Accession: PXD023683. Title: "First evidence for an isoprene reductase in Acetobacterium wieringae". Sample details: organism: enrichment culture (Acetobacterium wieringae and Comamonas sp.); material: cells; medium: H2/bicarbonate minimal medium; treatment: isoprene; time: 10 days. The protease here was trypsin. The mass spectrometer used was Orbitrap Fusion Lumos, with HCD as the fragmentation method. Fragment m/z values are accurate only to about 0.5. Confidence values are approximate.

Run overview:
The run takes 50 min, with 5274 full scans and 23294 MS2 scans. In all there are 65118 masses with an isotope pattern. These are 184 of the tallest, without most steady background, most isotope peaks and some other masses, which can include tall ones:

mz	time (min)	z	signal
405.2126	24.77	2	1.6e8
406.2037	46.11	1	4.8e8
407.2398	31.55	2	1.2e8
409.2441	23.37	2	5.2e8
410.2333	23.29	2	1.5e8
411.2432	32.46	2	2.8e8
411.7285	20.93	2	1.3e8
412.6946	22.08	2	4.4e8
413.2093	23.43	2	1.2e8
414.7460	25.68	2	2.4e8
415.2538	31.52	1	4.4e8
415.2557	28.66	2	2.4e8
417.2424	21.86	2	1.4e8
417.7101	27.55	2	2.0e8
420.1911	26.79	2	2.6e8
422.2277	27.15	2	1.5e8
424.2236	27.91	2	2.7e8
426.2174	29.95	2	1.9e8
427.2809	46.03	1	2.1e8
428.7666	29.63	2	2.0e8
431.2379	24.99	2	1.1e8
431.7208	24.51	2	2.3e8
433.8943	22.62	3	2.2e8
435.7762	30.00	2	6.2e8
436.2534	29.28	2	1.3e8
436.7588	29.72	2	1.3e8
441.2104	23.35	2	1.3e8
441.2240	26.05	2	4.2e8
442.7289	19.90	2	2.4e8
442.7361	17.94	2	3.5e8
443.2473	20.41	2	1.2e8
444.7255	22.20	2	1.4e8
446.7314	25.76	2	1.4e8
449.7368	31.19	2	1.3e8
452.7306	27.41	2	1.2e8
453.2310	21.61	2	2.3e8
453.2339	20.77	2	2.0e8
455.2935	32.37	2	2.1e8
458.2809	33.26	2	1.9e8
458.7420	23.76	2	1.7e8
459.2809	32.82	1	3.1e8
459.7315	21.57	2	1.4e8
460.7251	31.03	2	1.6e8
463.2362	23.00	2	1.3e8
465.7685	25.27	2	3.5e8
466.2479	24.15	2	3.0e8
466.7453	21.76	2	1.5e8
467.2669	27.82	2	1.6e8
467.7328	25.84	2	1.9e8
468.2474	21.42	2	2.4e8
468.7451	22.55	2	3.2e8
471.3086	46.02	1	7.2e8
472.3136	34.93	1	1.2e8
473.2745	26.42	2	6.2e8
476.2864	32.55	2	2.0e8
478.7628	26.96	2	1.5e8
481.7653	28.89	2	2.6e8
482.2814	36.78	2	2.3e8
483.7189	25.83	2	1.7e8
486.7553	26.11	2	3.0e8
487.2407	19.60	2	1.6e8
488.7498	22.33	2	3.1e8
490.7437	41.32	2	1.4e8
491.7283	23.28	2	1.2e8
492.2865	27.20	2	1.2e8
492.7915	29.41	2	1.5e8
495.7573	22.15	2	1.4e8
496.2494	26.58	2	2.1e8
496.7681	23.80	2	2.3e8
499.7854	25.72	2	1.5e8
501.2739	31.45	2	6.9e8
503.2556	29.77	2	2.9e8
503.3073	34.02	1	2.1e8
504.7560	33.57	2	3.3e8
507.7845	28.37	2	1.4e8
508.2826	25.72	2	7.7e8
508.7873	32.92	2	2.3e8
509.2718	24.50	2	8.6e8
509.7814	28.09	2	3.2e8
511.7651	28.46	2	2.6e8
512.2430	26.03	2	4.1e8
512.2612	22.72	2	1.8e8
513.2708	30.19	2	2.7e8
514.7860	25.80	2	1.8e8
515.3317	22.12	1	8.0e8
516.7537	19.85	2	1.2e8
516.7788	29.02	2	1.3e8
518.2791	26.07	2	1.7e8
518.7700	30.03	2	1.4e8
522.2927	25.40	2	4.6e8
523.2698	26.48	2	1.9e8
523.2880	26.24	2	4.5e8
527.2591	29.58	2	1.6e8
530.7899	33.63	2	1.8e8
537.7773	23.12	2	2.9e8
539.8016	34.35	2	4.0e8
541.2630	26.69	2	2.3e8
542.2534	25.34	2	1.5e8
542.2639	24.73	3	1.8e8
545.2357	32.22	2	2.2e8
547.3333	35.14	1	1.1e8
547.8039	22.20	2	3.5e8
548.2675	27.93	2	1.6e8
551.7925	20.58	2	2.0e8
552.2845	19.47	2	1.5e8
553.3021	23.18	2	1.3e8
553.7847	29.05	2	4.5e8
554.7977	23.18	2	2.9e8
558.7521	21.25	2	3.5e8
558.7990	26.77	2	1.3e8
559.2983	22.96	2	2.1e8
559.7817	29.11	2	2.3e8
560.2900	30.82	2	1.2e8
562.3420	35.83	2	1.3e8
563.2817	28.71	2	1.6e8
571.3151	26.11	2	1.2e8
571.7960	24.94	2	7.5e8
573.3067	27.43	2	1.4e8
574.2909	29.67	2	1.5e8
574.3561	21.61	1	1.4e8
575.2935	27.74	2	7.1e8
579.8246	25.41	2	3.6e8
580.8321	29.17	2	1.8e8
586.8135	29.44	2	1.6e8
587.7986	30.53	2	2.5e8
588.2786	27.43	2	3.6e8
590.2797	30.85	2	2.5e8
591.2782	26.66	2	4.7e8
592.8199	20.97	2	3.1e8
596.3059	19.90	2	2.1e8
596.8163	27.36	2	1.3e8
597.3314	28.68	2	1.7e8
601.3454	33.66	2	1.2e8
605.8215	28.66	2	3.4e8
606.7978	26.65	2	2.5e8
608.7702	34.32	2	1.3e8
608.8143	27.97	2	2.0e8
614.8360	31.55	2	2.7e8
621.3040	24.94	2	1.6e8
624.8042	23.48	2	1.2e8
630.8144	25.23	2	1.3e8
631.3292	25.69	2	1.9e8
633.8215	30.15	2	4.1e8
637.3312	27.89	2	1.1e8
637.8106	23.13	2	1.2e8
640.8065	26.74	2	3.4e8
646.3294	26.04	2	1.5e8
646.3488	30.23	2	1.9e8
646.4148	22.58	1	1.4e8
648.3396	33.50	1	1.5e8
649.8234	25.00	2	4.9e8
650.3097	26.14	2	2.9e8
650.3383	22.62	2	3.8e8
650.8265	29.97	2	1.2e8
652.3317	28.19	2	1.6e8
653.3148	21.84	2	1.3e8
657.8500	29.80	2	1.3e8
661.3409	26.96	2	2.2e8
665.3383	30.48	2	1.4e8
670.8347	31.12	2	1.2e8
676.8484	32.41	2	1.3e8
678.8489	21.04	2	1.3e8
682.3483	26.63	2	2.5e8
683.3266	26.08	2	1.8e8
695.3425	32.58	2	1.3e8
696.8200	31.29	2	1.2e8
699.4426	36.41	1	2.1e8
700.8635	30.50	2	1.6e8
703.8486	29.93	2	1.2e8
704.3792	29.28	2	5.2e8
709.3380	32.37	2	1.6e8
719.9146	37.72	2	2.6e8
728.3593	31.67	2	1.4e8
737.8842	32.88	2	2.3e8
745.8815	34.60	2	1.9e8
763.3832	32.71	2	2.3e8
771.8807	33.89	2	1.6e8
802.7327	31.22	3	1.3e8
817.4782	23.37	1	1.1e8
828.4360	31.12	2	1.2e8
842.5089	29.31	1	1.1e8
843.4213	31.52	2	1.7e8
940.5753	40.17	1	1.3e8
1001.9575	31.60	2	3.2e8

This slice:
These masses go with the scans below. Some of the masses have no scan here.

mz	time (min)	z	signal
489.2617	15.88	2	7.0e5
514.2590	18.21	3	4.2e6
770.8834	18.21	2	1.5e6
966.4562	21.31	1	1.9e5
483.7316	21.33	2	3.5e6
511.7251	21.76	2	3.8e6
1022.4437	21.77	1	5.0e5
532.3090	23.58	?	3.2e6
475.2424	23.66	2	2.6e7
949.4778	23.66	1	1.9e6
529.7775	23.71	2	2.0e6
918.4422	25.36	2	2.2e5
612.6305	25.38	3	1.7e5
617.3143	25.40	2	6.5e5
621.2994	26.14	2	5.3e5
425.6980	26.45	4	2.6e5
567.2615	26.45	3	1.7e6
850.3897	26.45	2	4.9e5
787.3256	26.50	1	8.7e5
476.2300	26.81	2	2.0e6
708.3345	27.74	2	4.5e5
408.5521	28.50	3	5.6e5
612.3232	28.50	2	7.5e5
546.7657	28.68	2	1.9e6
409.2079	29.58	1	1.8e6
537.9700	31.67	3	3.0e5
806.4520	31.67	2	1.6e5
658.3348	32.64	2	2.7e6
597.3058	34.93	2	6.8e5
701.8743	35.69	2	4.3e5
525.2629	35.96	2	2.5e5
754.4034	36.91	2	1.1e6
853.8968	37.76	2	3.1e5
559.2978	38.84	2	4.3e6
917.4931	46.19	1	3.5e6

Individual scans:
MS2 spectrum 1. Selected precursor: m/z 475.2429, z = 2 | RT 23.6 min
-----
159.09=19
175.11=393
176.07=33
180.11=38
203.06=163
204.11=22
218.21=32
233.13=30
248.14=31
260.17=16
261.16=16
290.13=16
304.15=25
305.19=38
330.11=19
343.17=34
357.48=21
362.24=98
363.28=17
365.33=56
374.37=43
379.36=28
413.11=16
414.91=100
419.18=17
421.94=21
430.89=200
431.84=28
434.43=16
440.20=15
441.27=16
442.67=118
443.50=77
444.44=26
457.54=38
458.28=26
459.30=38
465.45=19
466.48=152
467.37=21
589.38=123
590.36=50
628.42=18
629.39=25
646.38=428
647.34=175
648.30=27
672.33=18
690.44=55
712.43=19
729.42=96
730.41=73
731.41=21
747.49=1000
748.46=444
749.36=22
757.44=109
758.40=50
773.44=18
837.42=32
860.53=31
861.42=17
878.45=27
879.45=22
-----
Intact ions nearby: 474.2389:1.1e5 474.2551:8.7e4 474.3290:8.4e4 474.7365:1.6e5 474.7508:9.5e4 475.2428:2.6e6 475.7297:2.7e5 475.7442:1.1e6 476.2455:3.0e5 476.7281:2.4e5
Putative IDs:
  AMTGINGGTK 0.95
Explained peaks: 747.49 (y8+) | 748.46 (y8+ 13C) | 646.38 (y7+) | 175.11 (a2+) | 430.89 (y9-H2O++) | 647.34 (y7+ 13C) | 203.06 (b2+) | 466.48 (p-H2O++) | 589.38 (y6+) | 362.24 (y4+) | 729.42 (y8-H2O+) | 590.36 (y6+ 13C) | 374.37 (y8++) | 459.30 (y5-NH3+) | 305.19 (y3+) | 343.17 (b4-H2O+) | 248.14 (y2+) | 860.53 (y9-H2O+) | 878.45 (y9+) | 458.28 (y5-H2O+) | 304.15 (b3+) | 629.39 (y7-NH3+) | 363.28 (y4+ 13C)

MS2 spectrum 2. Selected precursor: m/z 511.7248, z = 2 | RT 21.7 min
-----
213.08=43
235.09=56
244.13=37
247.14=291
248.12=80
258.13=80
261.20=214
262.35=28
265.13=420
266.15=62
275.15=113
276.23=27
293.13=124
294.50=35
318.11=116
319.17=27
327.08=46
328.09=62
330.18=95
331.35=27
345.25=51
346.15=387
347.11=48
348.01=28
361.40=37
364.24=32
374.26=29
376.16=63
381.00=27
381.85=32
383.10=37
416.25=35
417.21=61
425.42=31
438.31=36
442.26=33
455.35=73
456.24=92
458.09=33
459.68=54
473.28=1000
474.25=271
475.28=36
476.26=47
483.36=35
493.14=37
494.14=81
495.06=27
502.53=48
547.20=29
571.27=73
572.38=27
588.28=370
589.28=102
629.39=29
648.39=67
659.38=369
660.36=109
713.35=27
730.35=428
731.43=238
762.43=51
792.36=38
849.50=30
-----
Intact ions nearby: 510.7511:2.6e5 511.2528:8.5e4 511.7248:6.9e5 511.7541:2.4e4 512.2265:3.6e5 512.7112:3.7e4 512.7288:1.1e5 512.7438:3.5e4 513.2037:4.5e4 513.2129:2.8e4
Putative IDs:
  EYAADPDNK 0.99
Explained peaks: 473.28 (y4+) | 730.35 (y7+) | 265.13 (a2+) | 346.15 (b3-H2O+) | 588.28 (y5+) | 659.38 (y6+) | 474.25 (y4+ 13C) | 731.43 (y7+ 13C) | 261.20 (y2+) | 293.13 (b2+) | 275.15 (b2-H2O+) | 660.36 (y6+ 13C) | 589.28 (y5+ 13C) | 330.18 (y6++) | 456.24 (y4-NH3+) | 571.27 (y5-NH3+) | 376.16 (y3+) | 417.21 (b4-H2O+) | 762.43 (b7+) | 244.13 (y2-NH3+) | 364.24 (b3+) | 713.35 (y7-NH3+) | 572.38 (y5-NH3+ 13C)

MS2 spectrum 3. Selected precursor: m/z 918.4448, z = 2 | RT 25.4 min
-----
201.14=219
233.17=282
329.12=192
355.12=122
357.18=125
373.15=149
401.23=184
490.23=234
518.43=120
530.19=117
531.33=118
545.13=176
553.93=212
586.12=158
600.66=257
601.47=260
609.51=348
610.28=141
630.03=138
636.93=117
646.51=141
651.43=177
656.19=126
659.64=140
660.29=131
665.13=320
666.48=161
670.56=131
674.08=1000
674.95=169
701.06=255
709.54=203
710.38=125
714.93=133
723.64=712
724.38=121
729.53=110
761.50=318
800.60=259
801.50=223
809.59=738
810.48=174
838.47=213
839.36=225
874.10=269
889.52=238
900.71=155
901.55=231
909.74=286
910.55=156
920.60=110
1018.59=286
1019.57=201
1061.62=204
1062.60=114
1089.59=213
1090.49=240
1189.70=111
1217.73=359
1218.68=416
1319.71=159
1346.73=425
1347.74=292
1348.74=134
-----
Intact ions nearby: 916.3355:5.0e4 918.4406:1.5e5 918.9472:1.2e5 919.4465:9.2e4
Putative IDs:
  FITRKDQEAQEVGDEA 0.99
Explained peaks: 674.08 (b11++) | 809.59 (b14++) | 723.64 (b12++) | 1346.73 (b11+) | 1217.73 (b10+) | 609.51 (b10++) | 761.50 (b6+) | 1347.74 (b11+ 13C) | 1018.59 (b8+) | 909.74 (p-H2O++) | 233.17 (a2+) | 874.10 (b15++) | 889.52 (b7+) | 490.23 (y5+) | 201.14 (y2-H2O+) | 1089.59 (b9+) | 1061.62 (a9+) | 1019.57 (b8+ 13C) | 373.15 (y4-H2O+) | 646.51 (b5+) | 518.43 (b4+) | 1189.70 (a10+)

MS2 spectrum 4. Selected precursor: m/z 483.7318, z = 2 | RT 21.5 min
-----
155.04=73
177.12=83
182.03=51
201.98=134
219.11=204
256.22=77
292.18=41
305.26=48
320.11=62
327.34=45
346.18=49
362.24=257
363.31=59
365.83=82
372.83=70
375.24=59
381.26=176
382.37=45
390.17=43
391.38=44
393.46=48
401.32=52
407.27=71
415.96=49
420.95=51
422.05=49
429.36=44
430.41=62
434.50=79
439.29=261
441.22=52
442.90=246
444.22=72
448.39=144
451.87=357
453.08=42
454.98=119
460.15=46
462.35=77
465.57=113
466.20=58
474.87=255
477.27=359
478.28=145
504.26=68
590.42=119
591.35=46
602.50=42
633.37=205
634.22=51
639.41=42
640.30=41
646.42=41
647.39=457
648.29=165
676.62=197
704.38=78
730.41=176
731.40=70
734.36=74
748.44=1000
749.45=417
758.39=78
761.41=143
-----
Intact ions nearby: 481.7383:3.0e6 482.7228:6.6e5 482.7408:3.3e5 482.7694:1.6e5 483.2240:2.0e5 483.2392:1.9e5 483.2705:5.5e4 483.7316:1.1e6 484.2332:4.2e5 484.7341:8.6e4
Putative IDs:
  AM[+15.9949]TGIN[+0.9840]GGTK 0.95
Explained peaks: 748.44 (y8+) | 647.39 (y7+) | 749.45 (y8+ 13C) | 477.27 (y5+) | 439.29 (y9-H2O++) | 362.24 (y4+) | 474.87 (p-H2O++) | 219.11 (b2+) | 730.41 (y8-H2O+) | 648.29 (y7+ 13C) | 478.28 (y5+ 13C) | 448.39 (y9++) | 590.42 (y6+) | 365.83 (y8-H2O++) | 320.11 (b3+) | 363.31 (y4+ 13C) | 305.26 (y3+) | 591.35 (y6+ 13C) | 292.18 (a3+)

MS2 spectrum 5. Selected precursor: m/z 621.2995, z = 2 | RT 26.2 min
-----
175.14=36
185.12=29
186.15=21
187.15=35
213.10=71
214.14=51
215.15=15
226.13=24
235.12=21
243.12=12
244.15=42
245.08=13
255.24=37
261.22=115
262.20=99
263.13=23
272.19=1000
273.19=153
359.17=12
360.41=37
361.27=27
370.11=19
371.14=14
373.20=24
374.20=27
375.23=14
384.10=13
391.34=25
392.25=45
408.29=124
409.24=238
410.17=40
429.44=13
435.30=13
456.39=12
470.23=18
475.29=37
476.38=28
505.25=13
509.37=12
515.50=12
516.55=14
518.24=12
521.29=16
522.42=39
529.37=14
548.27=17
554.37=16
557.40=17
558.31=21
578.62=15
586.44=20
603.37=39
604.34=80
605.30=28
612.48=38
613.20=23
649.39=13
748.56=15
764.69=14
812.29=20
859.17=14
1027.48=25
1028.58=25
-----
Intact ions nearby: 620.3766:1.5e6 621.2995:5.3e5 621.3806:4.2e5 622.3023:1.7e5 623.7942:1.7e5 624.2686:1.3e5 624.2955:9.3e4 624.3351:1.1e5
Putative IDs: no confident match

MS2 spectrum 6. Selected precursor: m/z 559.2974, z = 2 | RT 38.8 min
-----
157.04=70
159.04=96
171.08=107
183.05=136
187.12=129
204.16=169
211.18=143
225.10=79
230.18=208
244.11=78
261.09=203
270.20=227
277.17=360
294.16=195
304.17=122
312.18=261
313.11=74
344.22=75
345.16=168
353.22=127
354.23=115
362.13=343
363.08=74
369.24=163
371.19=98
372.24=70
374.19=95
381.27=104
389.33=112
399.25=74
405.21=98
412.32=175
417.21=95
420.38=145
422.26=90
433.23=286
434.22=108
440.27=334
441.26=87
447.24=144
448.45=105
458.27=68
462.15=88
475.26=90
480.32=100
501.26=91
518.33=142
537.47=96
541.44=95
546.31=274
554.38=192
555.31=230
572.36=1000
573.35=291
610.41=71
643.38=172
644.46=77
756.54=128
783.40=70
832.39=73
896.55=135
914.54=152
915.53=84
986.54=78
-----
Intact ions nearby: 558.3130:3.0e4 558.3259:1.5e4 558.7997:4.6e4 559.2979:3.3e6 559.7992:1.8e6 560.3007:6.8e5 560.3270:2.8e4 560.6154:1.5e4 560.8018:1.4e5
Putative IDs:
  IGVFEPLTGAN 0.99
Explained peaks: 572.36 (y6+) | 362.13 (y4+) | 573.35 (y6+ 13C) | 546.31 (b5+) | 555.31 (y6-NH3+) | 270.20 (b3+) | 261.09 (y3+) | 643.38 (b6+) | 204.16 (y2+) | 345.16 (y4-NH3+) | 914.54 (b9+) | 518.33 (a5+) | 896.55 (b9-H2O+) | 187.12 (y2-NH3+) | 756.54 (b7+) | 389.33 (a4+) | 171.08 (b2+) | 417.21 (b4+) | 475.26 (y5+) | 915.53 (b9+ 13C) | 986.54 (y10-H2O+) | 244.11 (y3-NH3+) | 644.46 (b6+ 13C) | 344.22 (y4-H2O+) | 363.08 (y4+ 13C) | 399.25 (b4-H2O+) | 458.27 (y5-NH3+)

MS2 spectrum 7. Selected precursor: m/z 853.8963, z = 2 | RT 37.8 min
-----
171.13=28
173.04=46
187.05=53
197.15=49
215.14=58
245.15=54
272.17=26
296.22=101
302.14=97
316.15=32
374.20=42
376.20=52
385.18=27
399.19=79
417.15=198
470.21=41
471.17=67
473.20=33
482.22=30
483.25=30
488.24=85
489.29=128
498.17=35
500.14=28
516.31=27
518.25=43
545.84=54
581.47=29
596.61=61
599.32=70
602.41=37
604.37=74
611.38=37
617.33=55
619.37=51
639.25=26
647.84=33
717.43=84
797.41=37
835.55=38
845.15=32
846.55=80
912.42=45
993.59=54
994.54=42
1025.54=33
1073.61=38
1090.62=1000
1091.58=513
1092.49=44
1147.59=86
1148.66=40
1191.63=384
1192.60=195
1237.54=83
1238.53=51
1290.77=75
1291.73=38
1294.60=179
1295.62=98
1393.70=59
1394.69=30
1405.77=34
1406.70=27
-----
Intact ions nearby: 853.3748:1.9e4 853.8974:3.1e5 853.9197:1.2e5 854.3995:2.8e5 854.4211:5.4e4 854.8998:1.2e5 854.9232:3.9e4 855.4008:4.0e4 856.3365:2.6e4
Putative IDs:
  DGEDVTPFELDLSNR 0.99
Explained peaks: 1090.62 (y9+) | 1091.58 (y9+ 13C) | 1191.63 (y10+) | 417.15 (b4+) | 1192.60 (y10+ 13C) | 489.29 (y4+) | 302.14 (b3+) | 488.24 (a5+) | 717.43 (y6+) | 846.55 (y7+) | 399.19 (b4-H2O+) | 1290.77 (y11+) | 604.37 (y5+) | 599.32 (b6-H2O+) | 617.33 (b6+) | 993.59 (y8+) | 545.84 (y9++) | 376.20 (y3+) | 173.04 (b2+) | 994.54 (y8+ 13C) | 1291.73 (y11+ 13C) | 1073.61 (y9-NH3+) | 498.17 (b5-H2O+) | 1405.77 (y12+) | 845.15 (p-H2O++) | 1406.70 (y12+ 13C) | 516.31 (b5+) | 272.17 (y2-NH3+)

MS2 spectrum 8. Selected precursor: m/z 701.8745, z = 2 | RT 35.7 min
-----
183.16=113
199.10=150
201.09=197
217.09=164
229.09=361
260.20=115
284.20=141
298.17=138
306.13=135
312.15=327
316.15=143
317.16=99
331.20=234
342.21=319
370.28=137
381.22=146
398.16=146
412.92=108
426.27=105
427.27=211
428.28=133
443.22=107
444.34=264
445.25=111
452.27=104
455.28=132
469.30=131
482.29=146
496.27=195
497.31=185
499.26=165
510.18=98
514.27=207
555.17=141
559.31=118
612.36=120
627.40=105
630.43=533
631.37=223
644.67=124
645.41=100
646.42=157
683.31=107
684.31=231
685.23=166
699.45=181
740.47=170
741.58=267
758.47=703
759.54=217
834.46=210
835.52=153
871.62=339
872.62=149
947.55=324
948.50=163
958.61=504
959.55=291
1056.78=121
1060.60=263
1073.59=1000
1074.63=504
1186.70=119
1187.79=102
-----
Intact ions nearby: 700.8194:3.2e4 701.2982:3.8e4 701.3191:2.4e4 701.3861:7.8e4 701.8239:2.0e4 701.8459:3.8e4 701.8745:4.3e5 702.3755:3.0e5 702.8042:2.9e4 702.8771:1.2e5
Putative IDs:
  ESIDSIQADLALK 0.99
Explained peaks: 1073.59 (y10+) | 758.47 (y7+) | 630.43 (y6+) | 1074.63 (y10+ 13C) | 958.61 (y9+) | 871.62 (y8+) | 312.15 (b3-H2O+) | 444.34 (y4+) | 331.20 (y3+) | 631.37 (y6+ 13C) | 759.54 (y7+ 13C) | 514.27 (b5-H2O+) | 740.47 (y7-H2O+) | 217.09 (b2+) | 199.10 (b2-H2O+) | 872.62 (y8+ 13C) | 612.36 (y6-H2O+) | 1186.70 (y11+) | 559.31 (y5+) | 260.20 (y2+) | 445.25 (b4+) | 426.27 (y4-H2O+) | 627.40 (b6-H2O+) | 1187.79 (y11+ 13C) | 645.41 (b6+)

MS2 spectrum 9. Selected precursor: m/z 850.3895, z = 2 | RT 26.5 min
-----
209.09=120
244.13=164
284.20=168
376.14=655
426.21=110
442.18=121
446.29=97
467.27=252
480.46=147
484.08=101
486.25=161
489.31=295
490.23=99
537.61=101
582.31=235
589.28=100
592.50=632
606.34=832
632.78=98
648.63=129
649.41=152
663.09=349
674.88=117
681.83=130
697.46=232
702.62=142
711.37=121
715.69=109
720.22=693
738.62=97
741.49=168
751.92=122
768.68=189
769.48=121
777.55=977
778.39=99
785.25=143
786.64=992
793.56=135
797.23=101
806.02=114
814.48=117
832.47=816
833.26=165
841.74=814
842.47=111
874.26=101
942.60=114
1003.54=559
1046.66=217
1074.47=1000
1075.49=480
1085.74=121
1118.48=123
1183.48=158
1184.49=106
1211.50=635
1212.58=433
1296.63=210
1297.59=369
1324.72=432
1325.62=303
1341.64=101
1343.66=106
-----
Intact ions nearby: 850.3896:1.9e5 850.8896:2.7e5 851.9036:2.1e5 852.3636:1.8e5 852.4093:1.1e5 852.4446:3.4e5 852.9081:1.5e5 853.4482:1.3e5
Putative IDs:
  YFRDEYEAHINDK 0.99
Explained peaks: 1074.47 (b8+) | 777.55 (b12++) | 606.34 (b9++) | 841.74 (p-H2O++) | 376.14 (y3+) | 1211.50 (b9+) | 1003.54 (b7+) | 1075.49 (b8+ 13C) | 1212.58 (b9+ 13C) | 1324.72 (b10+) | 663.09 (b10++) | 1325.62 (b10+ 13C) | 489.31 (y4+) | 467.27 (b3+) | 582.31 (b4+) | 697.46 (y6+) | 244.13 (y2-H2O+) | 1118.48 (y9+) | 711.37 (b5+) | 874.26 (b6+) | 490.23 (y4+ 13C)

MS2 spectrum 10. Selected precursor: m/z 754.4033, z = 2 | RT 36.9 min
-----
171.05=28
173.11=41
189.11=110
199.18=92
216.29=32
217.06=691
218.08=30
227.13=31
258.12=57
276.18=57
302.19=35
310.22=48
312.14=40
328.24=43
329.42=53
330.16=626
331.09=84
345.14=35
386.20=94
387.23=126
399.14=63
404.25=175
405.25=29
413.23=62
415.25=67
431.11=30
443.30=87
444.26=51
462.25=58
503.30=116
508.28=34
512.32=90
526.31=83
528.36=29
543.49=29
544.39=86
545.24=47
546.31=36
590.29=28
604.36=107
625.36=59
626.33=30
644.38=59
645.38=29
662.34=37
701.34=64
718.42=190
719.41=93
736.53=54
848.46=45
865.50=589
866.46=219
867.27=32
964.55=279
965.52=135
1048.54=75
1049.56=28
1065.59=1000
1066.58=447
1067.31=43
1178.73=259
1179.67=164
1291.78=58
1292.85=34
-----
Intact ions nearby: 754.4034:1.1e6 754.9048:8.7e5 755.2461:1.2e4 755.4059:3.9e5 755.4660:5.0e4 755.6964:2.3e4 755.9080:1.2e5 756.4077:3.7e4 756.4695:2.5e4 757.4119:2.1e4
Putative IDs:
  SELITVFNTVQEK 0.99
Explained peaks: 1065.59 (y9+) | 217.06 (b2+) | 330.16 (b3+) | 865.50 (y7+) | 1066.58 (y9+ 13C) | 964.55 (y8+) | 1178.73 (y10+) | 866.46 (y7+ 13C) | 718.42 (y6+) | 404.25 (y3+) | 1179.67 (y10+ 13C) | 965.52 (y8+ 13C) | 387.23 (y3-NH3+) | 503.30 (y4+) | 189.11 (a2+) | 604.36 (y5+) | 386.20 (y3-H2O+) | 719.41 (y6+ 13C) | 199.18 (b2-H2O+) | 443.30 (b4+) | 544.39 (b5+) | 526.31 (b5-H2O+) | 1048.54 (y9-NH3+) | 415.25 (a4+) | 701.34 (y6-NH3+) | 625.36 (b6-H2O+) | 1291.78 (y11+) | 258.12 (y2-H2O+) | 276.18 (y2+) | 848.46 (y7-NH3+) | 312.14 (b3-H2O+) | 302.19 (a3+) | 1292.85 (y11+ 13C) | 626.33 (b6-H2O+ 13C) | 405.25 (y3+ 13C) | 1049.56 (y9-NH3+ 13C)

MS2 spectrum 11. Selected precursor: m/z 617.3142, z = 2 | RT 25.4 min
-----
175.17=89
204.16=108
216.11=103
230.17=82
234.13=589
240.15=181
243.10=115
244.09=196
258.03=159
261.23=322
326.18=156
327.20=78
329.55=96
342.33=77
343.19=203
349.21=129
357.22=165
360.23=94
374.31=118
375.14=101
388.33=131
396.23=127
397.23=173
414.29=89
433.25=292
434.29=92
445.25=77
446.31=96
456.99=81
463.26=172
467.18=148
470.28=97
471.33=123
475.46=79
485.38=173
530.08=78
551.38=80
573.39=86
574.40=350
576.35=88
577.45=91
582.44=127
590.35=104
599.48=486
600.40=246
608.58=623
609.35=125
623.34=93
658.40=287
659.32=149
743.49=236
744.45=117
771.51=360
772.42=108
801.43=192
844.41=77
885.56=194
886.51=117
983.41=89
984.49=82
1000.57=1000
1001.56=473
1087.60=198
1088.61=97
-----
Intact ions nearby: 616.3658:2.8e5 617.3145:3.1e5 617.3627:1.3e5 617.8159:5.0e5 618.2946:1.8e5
Putative IDs:
  RFEPQINDSK 0.99
Explained peaks: 1000.57 (b8+) | 608.58 (p-H2O++) | 234.13 (y2+) | 1001.56 (b8+ 13C) | 771.51 (b6+) | 433.25 (b3+) | 658.40 (b5+) | 743.49 (a6+) | 1087.60 (b9+) | 885.56 (b7+) | 801.43 (y7+) | 463.26 (y4+) | 659.32 (b5+ 13C) | 349.21 (y3+) | 886.51 (b7+ 13C) | 772.42 (b6+ 13C) | 1088.61 (b9+ 13C) | 434.29 (b3+ 13C) | 576.35 (y5+) | 445.25 (y4-H2O+)

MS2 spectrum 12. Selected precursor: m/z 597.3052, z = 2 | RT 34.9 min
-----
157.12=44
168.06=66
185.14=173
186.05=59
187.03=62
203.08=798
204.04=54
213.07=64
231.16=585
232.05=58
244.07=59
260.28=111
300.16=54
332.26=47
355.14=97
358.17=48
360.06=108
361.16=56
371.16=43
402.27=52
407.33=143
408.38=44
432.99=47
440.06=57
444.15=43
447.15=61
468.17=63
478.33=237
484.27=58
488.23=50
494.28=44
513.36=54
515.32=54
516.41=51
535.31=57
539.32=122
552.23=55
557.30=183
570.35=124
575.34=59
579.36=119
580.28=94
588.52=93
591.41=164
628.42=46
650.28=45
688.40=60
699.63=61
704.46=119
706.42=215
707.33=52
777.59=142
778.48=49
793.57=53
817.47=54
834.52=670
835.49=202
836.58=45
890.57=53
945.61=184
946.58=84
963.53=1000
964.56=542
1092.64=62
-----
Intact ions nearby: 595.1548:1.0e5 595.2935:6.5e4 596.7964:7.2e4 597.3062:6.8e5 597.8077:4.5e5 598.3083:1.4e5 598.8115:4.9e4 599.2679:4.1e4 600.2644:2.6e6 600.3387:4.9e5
Putative IDs:
  TEEGADLAFLK 0.99
Explained peaks: 963.53 (y9+) | 203.08 (a2+) | 834.52 (y8+) | 231.16 (b2+) | 964.56 (y9+ 13C) | 478.33 (y4+) | 706.42 (y6+) | 835.49 (y8+ 13C) | 945.61 (y9-H2O+) | 591.41 (y5+) | 407.33 (y3+) | 777.59 (y7+) | 260.28 (y2+) | 360.06 (b3+) | 588.52 (p-H2O++) | 946.58 (y9-H2O+ 13C) | 213.07 (b2-H2O+) | 1092.64 (y10+) | 817.47 (y8-NH3+) | 707.33 (y6+ 13C) | 488.23 (b5+) | 778.48 (y7+ 13C) | 332.26 (a3+) | 408.38 (y3+ 13C)

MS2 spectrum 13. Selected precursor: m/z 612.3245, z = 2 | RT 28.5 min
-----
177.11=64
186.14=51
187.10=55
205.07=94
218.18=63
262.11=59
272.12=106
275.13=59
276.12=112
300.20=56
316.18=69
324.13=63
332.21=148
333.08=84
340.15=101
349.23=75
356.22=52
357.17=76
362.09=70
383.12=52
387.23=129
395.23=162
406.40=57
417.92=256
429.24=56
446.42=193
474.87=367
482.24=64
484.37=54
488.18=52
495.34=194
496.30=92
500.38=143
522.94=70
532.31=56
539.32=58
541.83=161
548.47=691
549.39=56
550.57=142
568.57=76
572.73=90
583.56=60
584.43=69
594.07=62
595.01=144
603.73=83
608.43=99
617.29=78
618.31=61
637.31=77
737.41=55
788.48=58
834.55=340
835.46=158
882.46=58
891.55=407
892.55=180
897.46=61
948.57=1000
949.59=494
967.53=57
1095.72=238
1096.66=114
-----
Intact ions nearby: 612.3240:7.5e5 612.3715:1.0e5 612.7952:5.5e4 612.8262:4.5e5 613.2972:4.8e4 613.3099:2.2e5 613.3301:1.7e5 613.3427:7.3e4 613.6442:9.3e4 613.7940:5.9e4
Putative IDs:
  GAFGGPELYGKK 0.99
Explained peaks: 948.57 (y9+) | 548.47 (y10++) | 891.55 (y8+) | 474.87 (y9++) | 834.55 (y7+) | 417.92 (y7++) | 1095.72 (y10+) | 495.34 (y4+) | 446.42 (y8++) | 835.46 (y7+ 13C) | 332.21 (y3+) | 1096.66 (y10+ 13C) | 276.12 (b3+) | 608.43 (y5+) | 316.18 (b4-NH3+) | 275.13 (y2+) | 737.41 (y6+)

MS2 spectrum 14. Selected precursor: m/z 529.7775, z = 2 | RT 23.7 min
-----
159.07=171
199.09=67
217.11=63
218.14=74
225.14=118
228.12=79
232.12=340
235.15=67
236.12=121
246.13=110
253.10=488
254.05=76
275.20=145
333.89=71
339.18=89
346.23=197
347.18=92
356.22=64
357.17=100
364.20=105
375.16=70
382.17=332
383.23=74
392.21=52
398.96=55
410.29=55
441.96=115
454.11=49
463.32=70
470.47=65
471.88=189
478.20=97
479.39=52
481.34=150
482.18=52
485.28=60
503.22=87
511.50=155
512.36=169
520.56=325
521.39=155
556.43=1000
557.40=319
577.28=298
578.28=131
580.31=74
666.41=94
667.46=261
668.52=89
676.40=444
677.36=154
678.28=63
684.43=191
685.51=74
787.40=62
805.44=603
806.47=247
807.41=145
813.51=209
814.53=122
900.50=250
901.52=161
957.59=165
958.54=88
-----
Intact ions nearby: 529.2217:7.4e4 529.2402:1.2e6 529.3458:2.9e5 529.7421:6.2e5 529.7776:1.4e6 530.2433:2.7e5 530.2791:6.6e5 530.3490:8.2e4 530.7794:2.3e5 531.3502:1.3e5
Putative IDs:
  TGSEQPLAGAK 0.99
Explained peaks: 556.43 (y6+) | 520.56 (p-H2O++) | 557.40 (y6+ 13C) | 900.50 (y9+) | 813.51 (y8+) | 346.23 (y4+) | 684.43 (y7+) | 159.07 (b2+) | 957.59 (y10+) | 901.52 (y9+ 13C) | 275.20 (y3+) | 814.53 (y8+ 13C) | 246.13 (b3+) | 357.17 (b4-H2O+) | 666.41 (y7-H2O+) | 958.54 (y10+ 13C) | 503.22 (b5+) | 228.12 (b3-H2O+) | 685.51 (y7+ 13C) | 375.16 (b4+) | 485.28 (b5-H2O+)

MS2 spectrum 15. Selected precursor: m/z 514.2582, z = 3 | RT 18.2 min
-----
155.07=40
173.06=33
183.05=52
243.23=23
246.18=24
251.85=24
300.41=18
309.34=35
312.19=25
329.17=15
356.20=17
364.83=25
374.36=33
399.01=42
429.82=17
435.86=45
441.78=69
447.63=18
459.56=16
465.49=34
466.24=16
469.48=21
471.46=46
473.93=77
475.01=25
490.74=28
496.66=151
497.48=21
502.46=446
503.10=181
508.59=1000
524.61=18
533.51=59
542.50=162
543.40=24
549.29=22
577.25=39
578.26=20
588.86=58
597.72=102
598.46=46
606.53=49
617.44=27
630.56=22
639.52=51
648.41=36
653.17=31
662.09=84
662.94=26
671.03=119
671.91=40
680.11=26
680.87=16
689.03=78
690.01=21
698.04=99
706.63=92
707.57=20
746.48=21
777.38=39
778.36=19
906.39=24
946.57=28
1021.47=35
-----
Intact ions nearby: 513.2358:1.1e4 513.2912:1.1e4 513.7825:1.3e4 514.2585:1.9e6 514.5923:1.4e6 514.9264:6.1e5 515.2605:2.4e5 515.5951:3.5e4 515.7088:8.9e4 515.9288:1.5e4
Putative IDs:
  EAEQHAEEDKKVK 0.99
Explained peaks: 508.59 (p-H2O+++) | 502.46 (y4+) | 542.50 (y9++) | 671.03 (y11++) | 597.72 (y10-H2O++ or y10-NH3++) | 698.04 (b12++) | 706.63 (y12++) | 662.09 (y11-H2O++) | 473.93 (y8++) | 183.05 (b2-H2O+) | 606.53 (y10++) | 577.25 (b5-H2O+) | 374.36 (y3+) | 173.06 (a2+) | 946.57 (y8+) | 617.44 (y5+) | 312.19 (b3-H2O+) | 246.18 (y2+) | 906.39 (b8-H2O+) | 746.48 (y6+)

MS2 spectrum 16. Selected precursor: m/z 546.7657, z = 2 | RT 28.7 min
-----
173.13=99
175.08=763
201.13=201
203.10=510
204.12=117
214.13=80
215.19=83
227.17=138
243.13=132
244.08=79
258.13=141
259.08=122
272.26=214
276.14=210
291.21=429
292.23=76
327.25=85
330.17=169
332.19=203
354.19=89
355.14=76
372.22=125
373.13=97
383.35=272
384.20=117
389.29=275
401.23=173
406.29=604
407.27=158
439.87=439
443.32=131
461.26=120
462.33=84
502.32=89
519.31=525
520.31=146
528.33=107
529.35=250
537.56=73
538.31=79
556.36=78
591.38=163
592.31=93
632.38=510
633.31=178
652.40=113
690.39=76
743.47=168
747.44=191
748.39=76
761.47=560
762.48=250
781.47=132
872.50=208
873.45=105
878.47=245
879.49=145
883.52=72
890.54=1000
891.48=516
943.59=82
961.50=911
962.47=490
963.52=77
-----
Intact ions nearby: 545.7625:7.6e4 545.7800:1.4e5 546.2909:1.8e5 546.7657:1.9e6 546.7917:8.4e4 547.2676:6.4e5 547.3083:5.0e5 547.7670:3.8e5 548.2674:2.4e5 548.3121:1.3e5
Putative IDs:
  MAEELIDSGK 0.99
Explained peaks: 890.54 (y8+) | 961.50 (y9+) | 175.08 (a2+) | 406.29 (y4+) | 761.47 (y7+) | 519.31 (y5+) | 891.48 (y8+ 13C) | 203.10 (b2+) | 632.38 (y6+) | 962.47 (y9+ 13C) | 291.21 (y3+) | 762.48 (y7+ 13C) | 872.50 (y8-H2O+) | 332.19 (b3+) | 633.31 (y6+ 13C) | 743.47 (y7-H2O+) | 407.27 (y4+ 13C) | 520.31 (y5+ 13C) | 461.26 (b4+) | 502.32 (y5-NH3+) | 556.36 (b5-H2O+)

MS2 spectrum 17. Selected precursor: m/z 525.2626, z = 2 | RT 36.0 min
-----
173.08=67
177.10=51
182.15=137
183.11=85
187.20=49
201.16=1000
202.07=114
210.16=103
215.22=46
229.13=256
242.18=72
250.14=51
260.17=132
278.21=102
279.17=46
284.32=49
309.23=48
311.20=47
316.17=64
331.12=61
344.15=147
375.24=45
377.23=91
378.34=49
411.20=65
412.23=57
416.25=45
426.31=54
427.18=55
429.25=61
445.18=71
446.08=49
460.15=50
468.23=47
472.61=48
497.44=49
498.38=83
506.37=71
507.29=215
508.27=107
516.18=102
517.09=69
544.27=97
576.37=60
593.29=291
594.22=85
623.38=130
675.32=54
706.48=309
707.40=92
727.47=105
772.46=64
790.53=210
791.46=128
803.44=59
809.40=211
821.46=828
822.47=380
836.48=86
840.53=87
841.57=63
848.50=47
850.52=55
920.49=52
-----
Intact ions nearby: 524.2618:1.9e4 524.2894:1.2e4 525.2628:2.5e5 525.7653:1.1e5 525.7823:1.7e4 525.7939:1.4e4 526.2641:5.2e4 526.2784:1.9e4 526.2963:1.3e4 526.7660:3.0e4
Putative IDs:
  DLDLSEVMK 0.99
Explained peaks: 201.16 (a2+) | 821.46 (y7+) | 822.47 (y7+ 13C) | 706.48 (y6+) | 593.29 (y5+) | 229.13 (b2+) | 344.15 (b3+) | 260.17 (y2-H2O+) | 516.18 (p-H2O++) | 278.21 (y2+) | 544.27 (b5+) | 707.40 (y6+ 13C) | 377.23 (y3+) | 594.22 (y5+ 13C) | 506.37 (y4+) | 411.20 (y7++) | 316.17 (a3+) | 772.46 (b7+) | 429.25 (a4+) | 576.37 (y5-NH3+) | 803.44 (y7-H2O+)

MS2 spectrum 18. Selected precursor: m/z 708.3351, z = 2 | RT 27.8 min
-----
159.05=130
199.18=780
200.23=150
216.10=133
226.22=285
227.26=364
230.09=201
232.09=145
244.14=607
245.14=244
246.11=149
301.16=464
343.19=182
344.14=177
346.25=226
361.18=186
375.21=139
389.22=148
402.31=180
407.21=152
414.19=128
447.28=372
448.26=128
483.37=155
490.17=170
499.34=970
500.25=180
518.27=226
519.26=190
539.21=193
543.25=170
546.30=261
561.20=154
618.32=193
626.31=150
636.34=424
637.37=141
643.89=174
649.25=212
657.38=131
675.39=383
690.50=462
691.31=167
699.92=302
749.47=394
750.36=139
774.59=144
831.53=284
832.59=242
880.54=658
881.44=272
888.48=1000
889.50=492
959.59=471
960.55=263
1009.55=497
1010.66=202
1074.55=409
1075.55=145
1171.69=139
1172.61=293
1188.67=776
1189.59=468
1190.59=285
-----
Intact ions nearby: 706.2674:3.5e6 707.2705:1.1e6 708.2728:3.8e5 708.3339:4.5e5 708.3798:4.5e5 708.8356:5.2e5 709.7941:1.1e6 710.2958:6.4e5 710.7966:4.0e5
Putative IDs:
  ENYEMLHPTGPK 0.99
Explained peaks: 499.34 (y5+) | 880.54 (y8+) | 244.14 (b2+ or y2+) | 1009.55 (y9+) | 301.16 (y3+) | 636.34 (y6+) | 749.47 (y7+) | 1172.61 (y10+) | 226.22 (y2-H2O+) | 881.44 (y8+ 13C) | 518.27 (b4-H2O+) | 649.25 (b5-H2O+) | 1010.66 (y9+ 13C) | 618.32 (y6-H2O+) | 402.31 (y4+) | 500.25 (y5+ 13C) | 643.89 (y11++) | 407.21 (b3+) | 389.22 (b3-H2O+) | 637.37 (y6+ 13C) | 375.21 (y7++) | 750.36 (y7+ 13C) | 216.10 (a2+)

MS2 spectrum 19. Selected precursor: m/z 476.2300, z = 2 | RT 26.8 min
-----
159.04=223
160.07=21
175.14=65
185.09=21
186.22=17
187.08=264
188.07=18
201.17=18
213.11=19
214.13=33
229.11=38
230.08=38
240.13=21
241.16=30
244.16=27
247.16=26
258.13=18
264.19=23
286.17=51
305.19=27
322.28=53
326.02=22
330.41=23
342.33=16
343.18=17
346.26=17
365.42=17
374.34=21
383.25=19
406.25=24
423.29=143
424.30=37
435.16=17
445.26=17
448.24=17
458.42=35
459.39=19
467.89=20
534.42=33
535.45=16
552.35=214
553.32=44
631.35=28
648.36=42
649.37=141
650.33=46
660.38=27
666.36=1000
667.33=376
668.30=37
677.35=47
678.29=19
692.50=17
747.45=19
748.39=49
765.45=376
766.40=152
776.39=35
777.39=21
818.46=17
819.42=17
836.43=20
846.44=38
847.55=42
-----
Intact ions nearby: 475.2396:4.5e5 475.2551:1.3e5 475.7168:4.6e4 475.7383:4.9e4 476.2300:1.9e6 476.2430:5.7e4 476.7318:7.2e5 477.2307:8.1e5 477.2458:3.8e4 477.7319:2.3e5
Putative IDs:
  DAVNETFR 0.99
Explained peaks: 666.36 (y5+) | 765.45 (y6+) | 667.33 (y5+ 13C) | 187.08 (b2+) | 159.04 (a2+) | 552.35 (y4+) | 766.40 (y6+ 13C) | 423.29 (y3+) | 649.37 (y5-NH3+) | 175.14 (y1+) | 322.28 (y2+) | 286.17 (b3+) | 748.39 (y6-NH3+) | 650.33 (y5-NH3+ 13C) | 553.32 (y4+ 13C) | 648.36 (y5-H2O+) | 424.30 (y3+ 13C) | 305.19 (y2-NH3+) | 406.25 (y3-NH3+) | 777.39 (b7+)

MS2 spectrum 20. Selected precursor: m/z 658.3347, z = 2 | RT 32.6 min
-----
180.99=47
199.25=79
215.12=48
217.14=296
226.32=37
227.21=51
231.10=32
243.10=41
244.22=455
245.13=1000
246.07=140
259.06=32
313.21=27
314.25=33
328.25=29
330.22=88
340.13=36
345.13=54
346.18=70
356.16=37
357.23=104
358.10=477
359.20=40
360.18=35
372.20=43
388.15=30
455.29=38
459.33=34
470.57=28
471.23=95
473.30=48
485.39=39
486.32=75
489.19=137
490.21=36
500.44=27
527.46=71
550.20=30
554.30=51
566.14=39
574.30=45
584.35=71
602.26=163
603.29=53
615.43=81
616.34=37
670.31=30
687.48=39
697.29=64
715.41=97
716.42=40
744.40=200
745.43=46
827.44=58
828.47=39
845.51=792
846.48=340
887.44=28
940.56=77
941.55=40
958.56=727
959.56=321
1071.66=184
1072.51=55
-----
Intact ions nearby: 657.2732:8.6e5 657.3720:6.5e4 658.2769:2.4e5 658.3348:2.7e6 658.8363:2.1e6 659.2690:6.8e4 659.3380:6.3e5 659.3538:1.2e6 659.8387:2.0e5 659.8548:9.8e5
Putative IDs:
  DEILTEEELPK 0.99
Explained peaks: 245.13 (b2+) | 845.51 (y7+) | 958.56 (y8+) | 358.10 (b3+) | 244.22 (y2+) | 846.48 (y7+ 13C) | 217.14 (a2+) | 744.40 (y6+) | 1071.66 (y9+) | 357.23 (y3+) | 471.23 (b4+) | 330.22 (a3+) | 615.43 (y5+) | 940.56 (y8-H2O+) | 486.32 (y4+) | 827.44 (y7-H2O+) | 1072.51 (b9+) | 554.30 (b5-H2O+) | 745.43 (y6+ 13C) | 359.20 (b3+ 13C) | 616.34 (y5+ 13C)

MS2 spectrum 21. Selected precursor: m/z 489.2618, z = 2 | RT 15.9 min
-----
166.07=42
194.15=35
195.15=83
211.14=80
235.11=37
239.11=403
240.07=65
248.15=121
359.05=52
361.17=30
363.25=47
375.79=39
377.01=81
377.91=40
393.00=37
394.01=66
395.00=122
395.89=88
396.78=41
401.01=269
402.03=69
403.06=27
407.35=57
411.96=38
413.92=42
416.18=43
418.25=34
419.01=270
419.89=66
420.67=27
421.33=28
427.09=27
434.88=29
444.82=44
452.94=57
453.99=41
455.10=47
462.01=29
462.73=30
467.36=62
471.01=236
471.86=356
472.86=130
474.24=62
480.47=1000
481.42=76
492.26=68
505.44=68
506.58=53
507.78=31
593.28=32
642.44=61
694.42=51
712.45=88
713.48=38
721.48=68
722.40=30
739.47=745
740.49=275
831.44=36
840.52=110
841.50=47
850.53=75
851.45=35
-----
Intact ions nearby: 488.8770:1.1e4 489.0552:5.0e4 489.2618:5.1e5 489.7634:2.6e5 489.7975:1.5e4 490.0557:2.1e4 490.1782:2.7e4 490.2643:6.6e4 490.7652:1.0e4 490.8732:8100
Putative IDs:
  HTPHKETK 0.99
Explained peaks: 480.47 (p-H2O++) | 739.47 (y6+) | 239.11 (b2+) | 740.49 (y6+ 13C) | 248.15 (y2+) | 840.52 (y7+) | 712.45 (b6-H2O+) | 377.01 (y3+) | 211.14 (a2+) | 505.44 (y4+) | 721.48 (y6-H2O+) | 642.44 (y5+) | 841.50 (y7+ 13C) | 713.48 (b6-H2O+ 13C) | 831.44 (b7+)

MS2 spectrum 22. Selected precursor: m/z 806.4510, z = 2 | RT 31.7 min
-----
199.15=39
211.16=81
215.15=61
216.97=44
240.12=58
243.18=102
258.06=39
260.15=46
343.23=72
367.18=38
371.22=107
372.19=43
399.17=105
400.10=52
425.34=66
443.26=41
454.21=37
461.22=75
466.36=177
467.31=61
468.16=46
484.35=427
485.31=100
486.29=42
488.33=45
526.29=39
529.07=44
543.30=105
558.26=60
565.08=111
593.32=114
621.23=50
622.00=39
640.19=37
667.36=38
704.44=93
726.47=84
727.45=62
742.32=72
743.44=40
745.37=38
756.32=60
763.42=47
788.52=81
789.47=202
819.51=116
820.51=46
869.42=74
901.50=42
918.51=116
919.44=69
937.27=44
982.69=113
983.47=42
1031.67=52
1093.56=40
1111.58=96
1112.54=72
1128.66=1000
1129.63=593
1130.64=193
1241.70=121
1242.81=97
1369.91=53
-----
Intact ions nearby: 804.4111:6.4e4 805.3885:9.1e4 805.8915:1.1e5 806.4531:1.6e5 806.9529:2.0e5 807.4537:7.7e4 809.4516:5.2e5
Putative IDs:
  IEKLPIVDSENNLK 0.99
Explained peaks: 1128.66 (y10+) | 1129.63 (y10+ 13C) | 484.35 (b4+) | 466.36 (b4-H2O+) | 1241.70 (y11+) | 819.51 (y7+) | 918.51 (y8+) | 565.08 (y10++) | 371.22 (b3+) | 243.18 (b2+) | 485.31 (b4+ 13C) | 1242.81 (y11+ 13C) | 1111.58 (y10-NH3+) | 704.44 (y6+) | 343.23 (a3+) | 1112.54 (y10-NH3+ 13C) | 919.44 (y8+ 13C) | 215.15 (a2+) | 1369.91 (y12+) | 1031.67 (y9+) | 820.51 (y7+ 13C) | 260.15 (y2+) | 488.33 (y4+) | 901.50 (y8-NH3+)

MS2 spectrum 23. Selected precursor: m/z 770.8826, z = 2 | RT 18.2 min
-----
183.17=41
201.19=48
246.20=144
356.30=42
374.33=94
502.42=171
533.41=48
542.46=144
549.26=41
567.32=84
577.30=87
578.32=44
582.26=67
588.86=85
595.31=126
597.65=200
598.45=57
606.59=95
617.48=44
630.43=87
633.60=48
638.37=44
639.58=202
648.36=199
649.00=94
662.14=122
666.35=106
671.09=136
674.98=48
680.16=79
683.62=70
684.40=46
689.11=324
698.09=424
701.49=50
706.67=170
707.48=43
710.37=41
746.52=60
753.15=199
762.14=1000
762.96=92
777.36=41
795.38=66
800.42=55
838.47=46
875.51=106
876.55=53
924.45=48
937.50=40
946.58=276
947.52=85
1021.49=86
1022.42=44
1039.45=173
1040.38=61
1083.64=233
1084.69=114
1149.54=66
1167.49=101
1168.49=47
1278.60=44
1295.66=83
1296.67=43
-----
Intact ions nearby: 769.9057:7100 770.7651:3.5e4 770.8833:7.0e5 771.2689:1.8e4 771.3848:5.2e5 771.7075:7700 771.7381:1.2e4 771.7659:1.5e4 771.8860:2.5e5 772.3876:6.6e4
The same neutral mass as scan 15, in a different charge state and at about the same time. Shared peaks include that scan's y4+, y5+, y6+, y8+, y9++, y10++, y11++ and y12++.
Putative IDs:
  EAEQHAEEDKKVK 0.99
Explained peaks: 762.14 (p-H2O++) | 698.09 (b12++) | 689.11 (b12-H2O++) | 946.58 (y8+) | 1083.64 (y9+) | 648.36 (b6-H2O+) | 1039.45 (b9+) | 502.42 (y4+) | 706.67 (y12++) | 246.20 (y2+) | 542.46 (y9++) | 671.09 (y11++) | 595.31 (b5+) | 1084.69 (y9+ 13C) | 875.51 (y7+) | 666.35 (b6+) | 1167.49 (b10+) | 606.59 (y10++) | 374.33 (y3+) | 577.30 (b5-H2O+) | 1021.49 (b9-H2O+) | 947.52 (y8+ 13C) | 567.32 (a5+) | 1295.66 (b11+) | 795.38 (b7+) | 1149.54 (b10-H2O+) | 1040.38 (b9+ 13C) | 746.52 (y6+) | 876.55 (y7+ 13C) | 924.45 (b8+) | 201.19 (b2+) | 1168.49 (b10+ 13C) | 1278.60 (b11-NH3+) | 638.37 (a6+) | 617.48 (y5+) | 1296.67 (b11+ 13C) | 356.30 (y3-H2O+) | 183.17 (b2-H2O+) | 777.36 (b7-H2O+)

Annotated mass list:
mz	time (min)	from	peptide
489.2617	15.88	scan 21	HTPHKETK
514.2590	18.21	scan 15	EAEQHAEEDKKVK
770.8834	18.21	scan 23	EAEQHAEEDKKVK
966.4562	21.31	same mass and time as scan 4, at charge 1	AM[+15.9949]TGIN[+0.9840]GGTK
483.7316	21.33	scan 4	AM[+15.9949]TGIN[+0.9840]GGTK
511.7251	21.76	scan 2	EYAADPDNK
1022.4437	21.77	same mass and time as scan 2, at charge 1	EYAADPDNK
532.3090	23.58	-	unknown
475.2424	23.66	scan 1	AMTGINGGTK
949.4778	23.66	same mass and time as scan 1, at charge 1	AMTGINGGTK
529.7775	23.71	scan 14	TGSEQPLAGAK
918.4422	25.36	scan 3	FITRKDQEAQEVGDEA
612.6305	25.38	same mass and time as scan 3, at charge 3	FITRKDQEAQEVGDEA
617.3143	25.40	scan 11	RFEPQINDSK
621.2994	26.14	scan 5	unknown
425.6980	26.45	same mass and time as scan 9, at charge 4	YFRDEYEAHINDK
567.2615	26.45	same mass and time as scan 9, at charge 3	YFRDEYEAHINDK
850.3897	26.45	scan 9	YFRDEYEAHINDK
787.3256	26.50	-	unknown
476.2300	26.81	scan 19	DAVNETFR
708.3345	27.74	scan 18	ENYEMLHPTGPK
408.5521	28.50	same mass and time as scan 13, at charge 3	GAFGGPELYGKK
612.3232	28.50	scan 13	GAFGGPELYGKK
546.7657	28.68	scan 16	MAEELIDSGK
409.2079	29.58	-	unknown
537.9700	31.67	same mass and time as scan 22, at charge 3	IEKLPIVDSENNLK
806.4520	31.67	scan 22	IEKLPIVDSENNLK
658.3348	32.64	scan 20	DEILTEEELPK
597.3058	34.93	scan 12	TEEGADLAFLK
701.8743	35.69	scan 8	ESIDSIQADLALK
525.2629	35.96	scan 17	DLDLSEVMK
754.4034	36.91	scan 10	SELITVFNTVQEK
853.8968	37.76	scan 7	DGEDVTPFELDLSNR
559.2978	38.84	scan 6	IGVFEPLTGAN
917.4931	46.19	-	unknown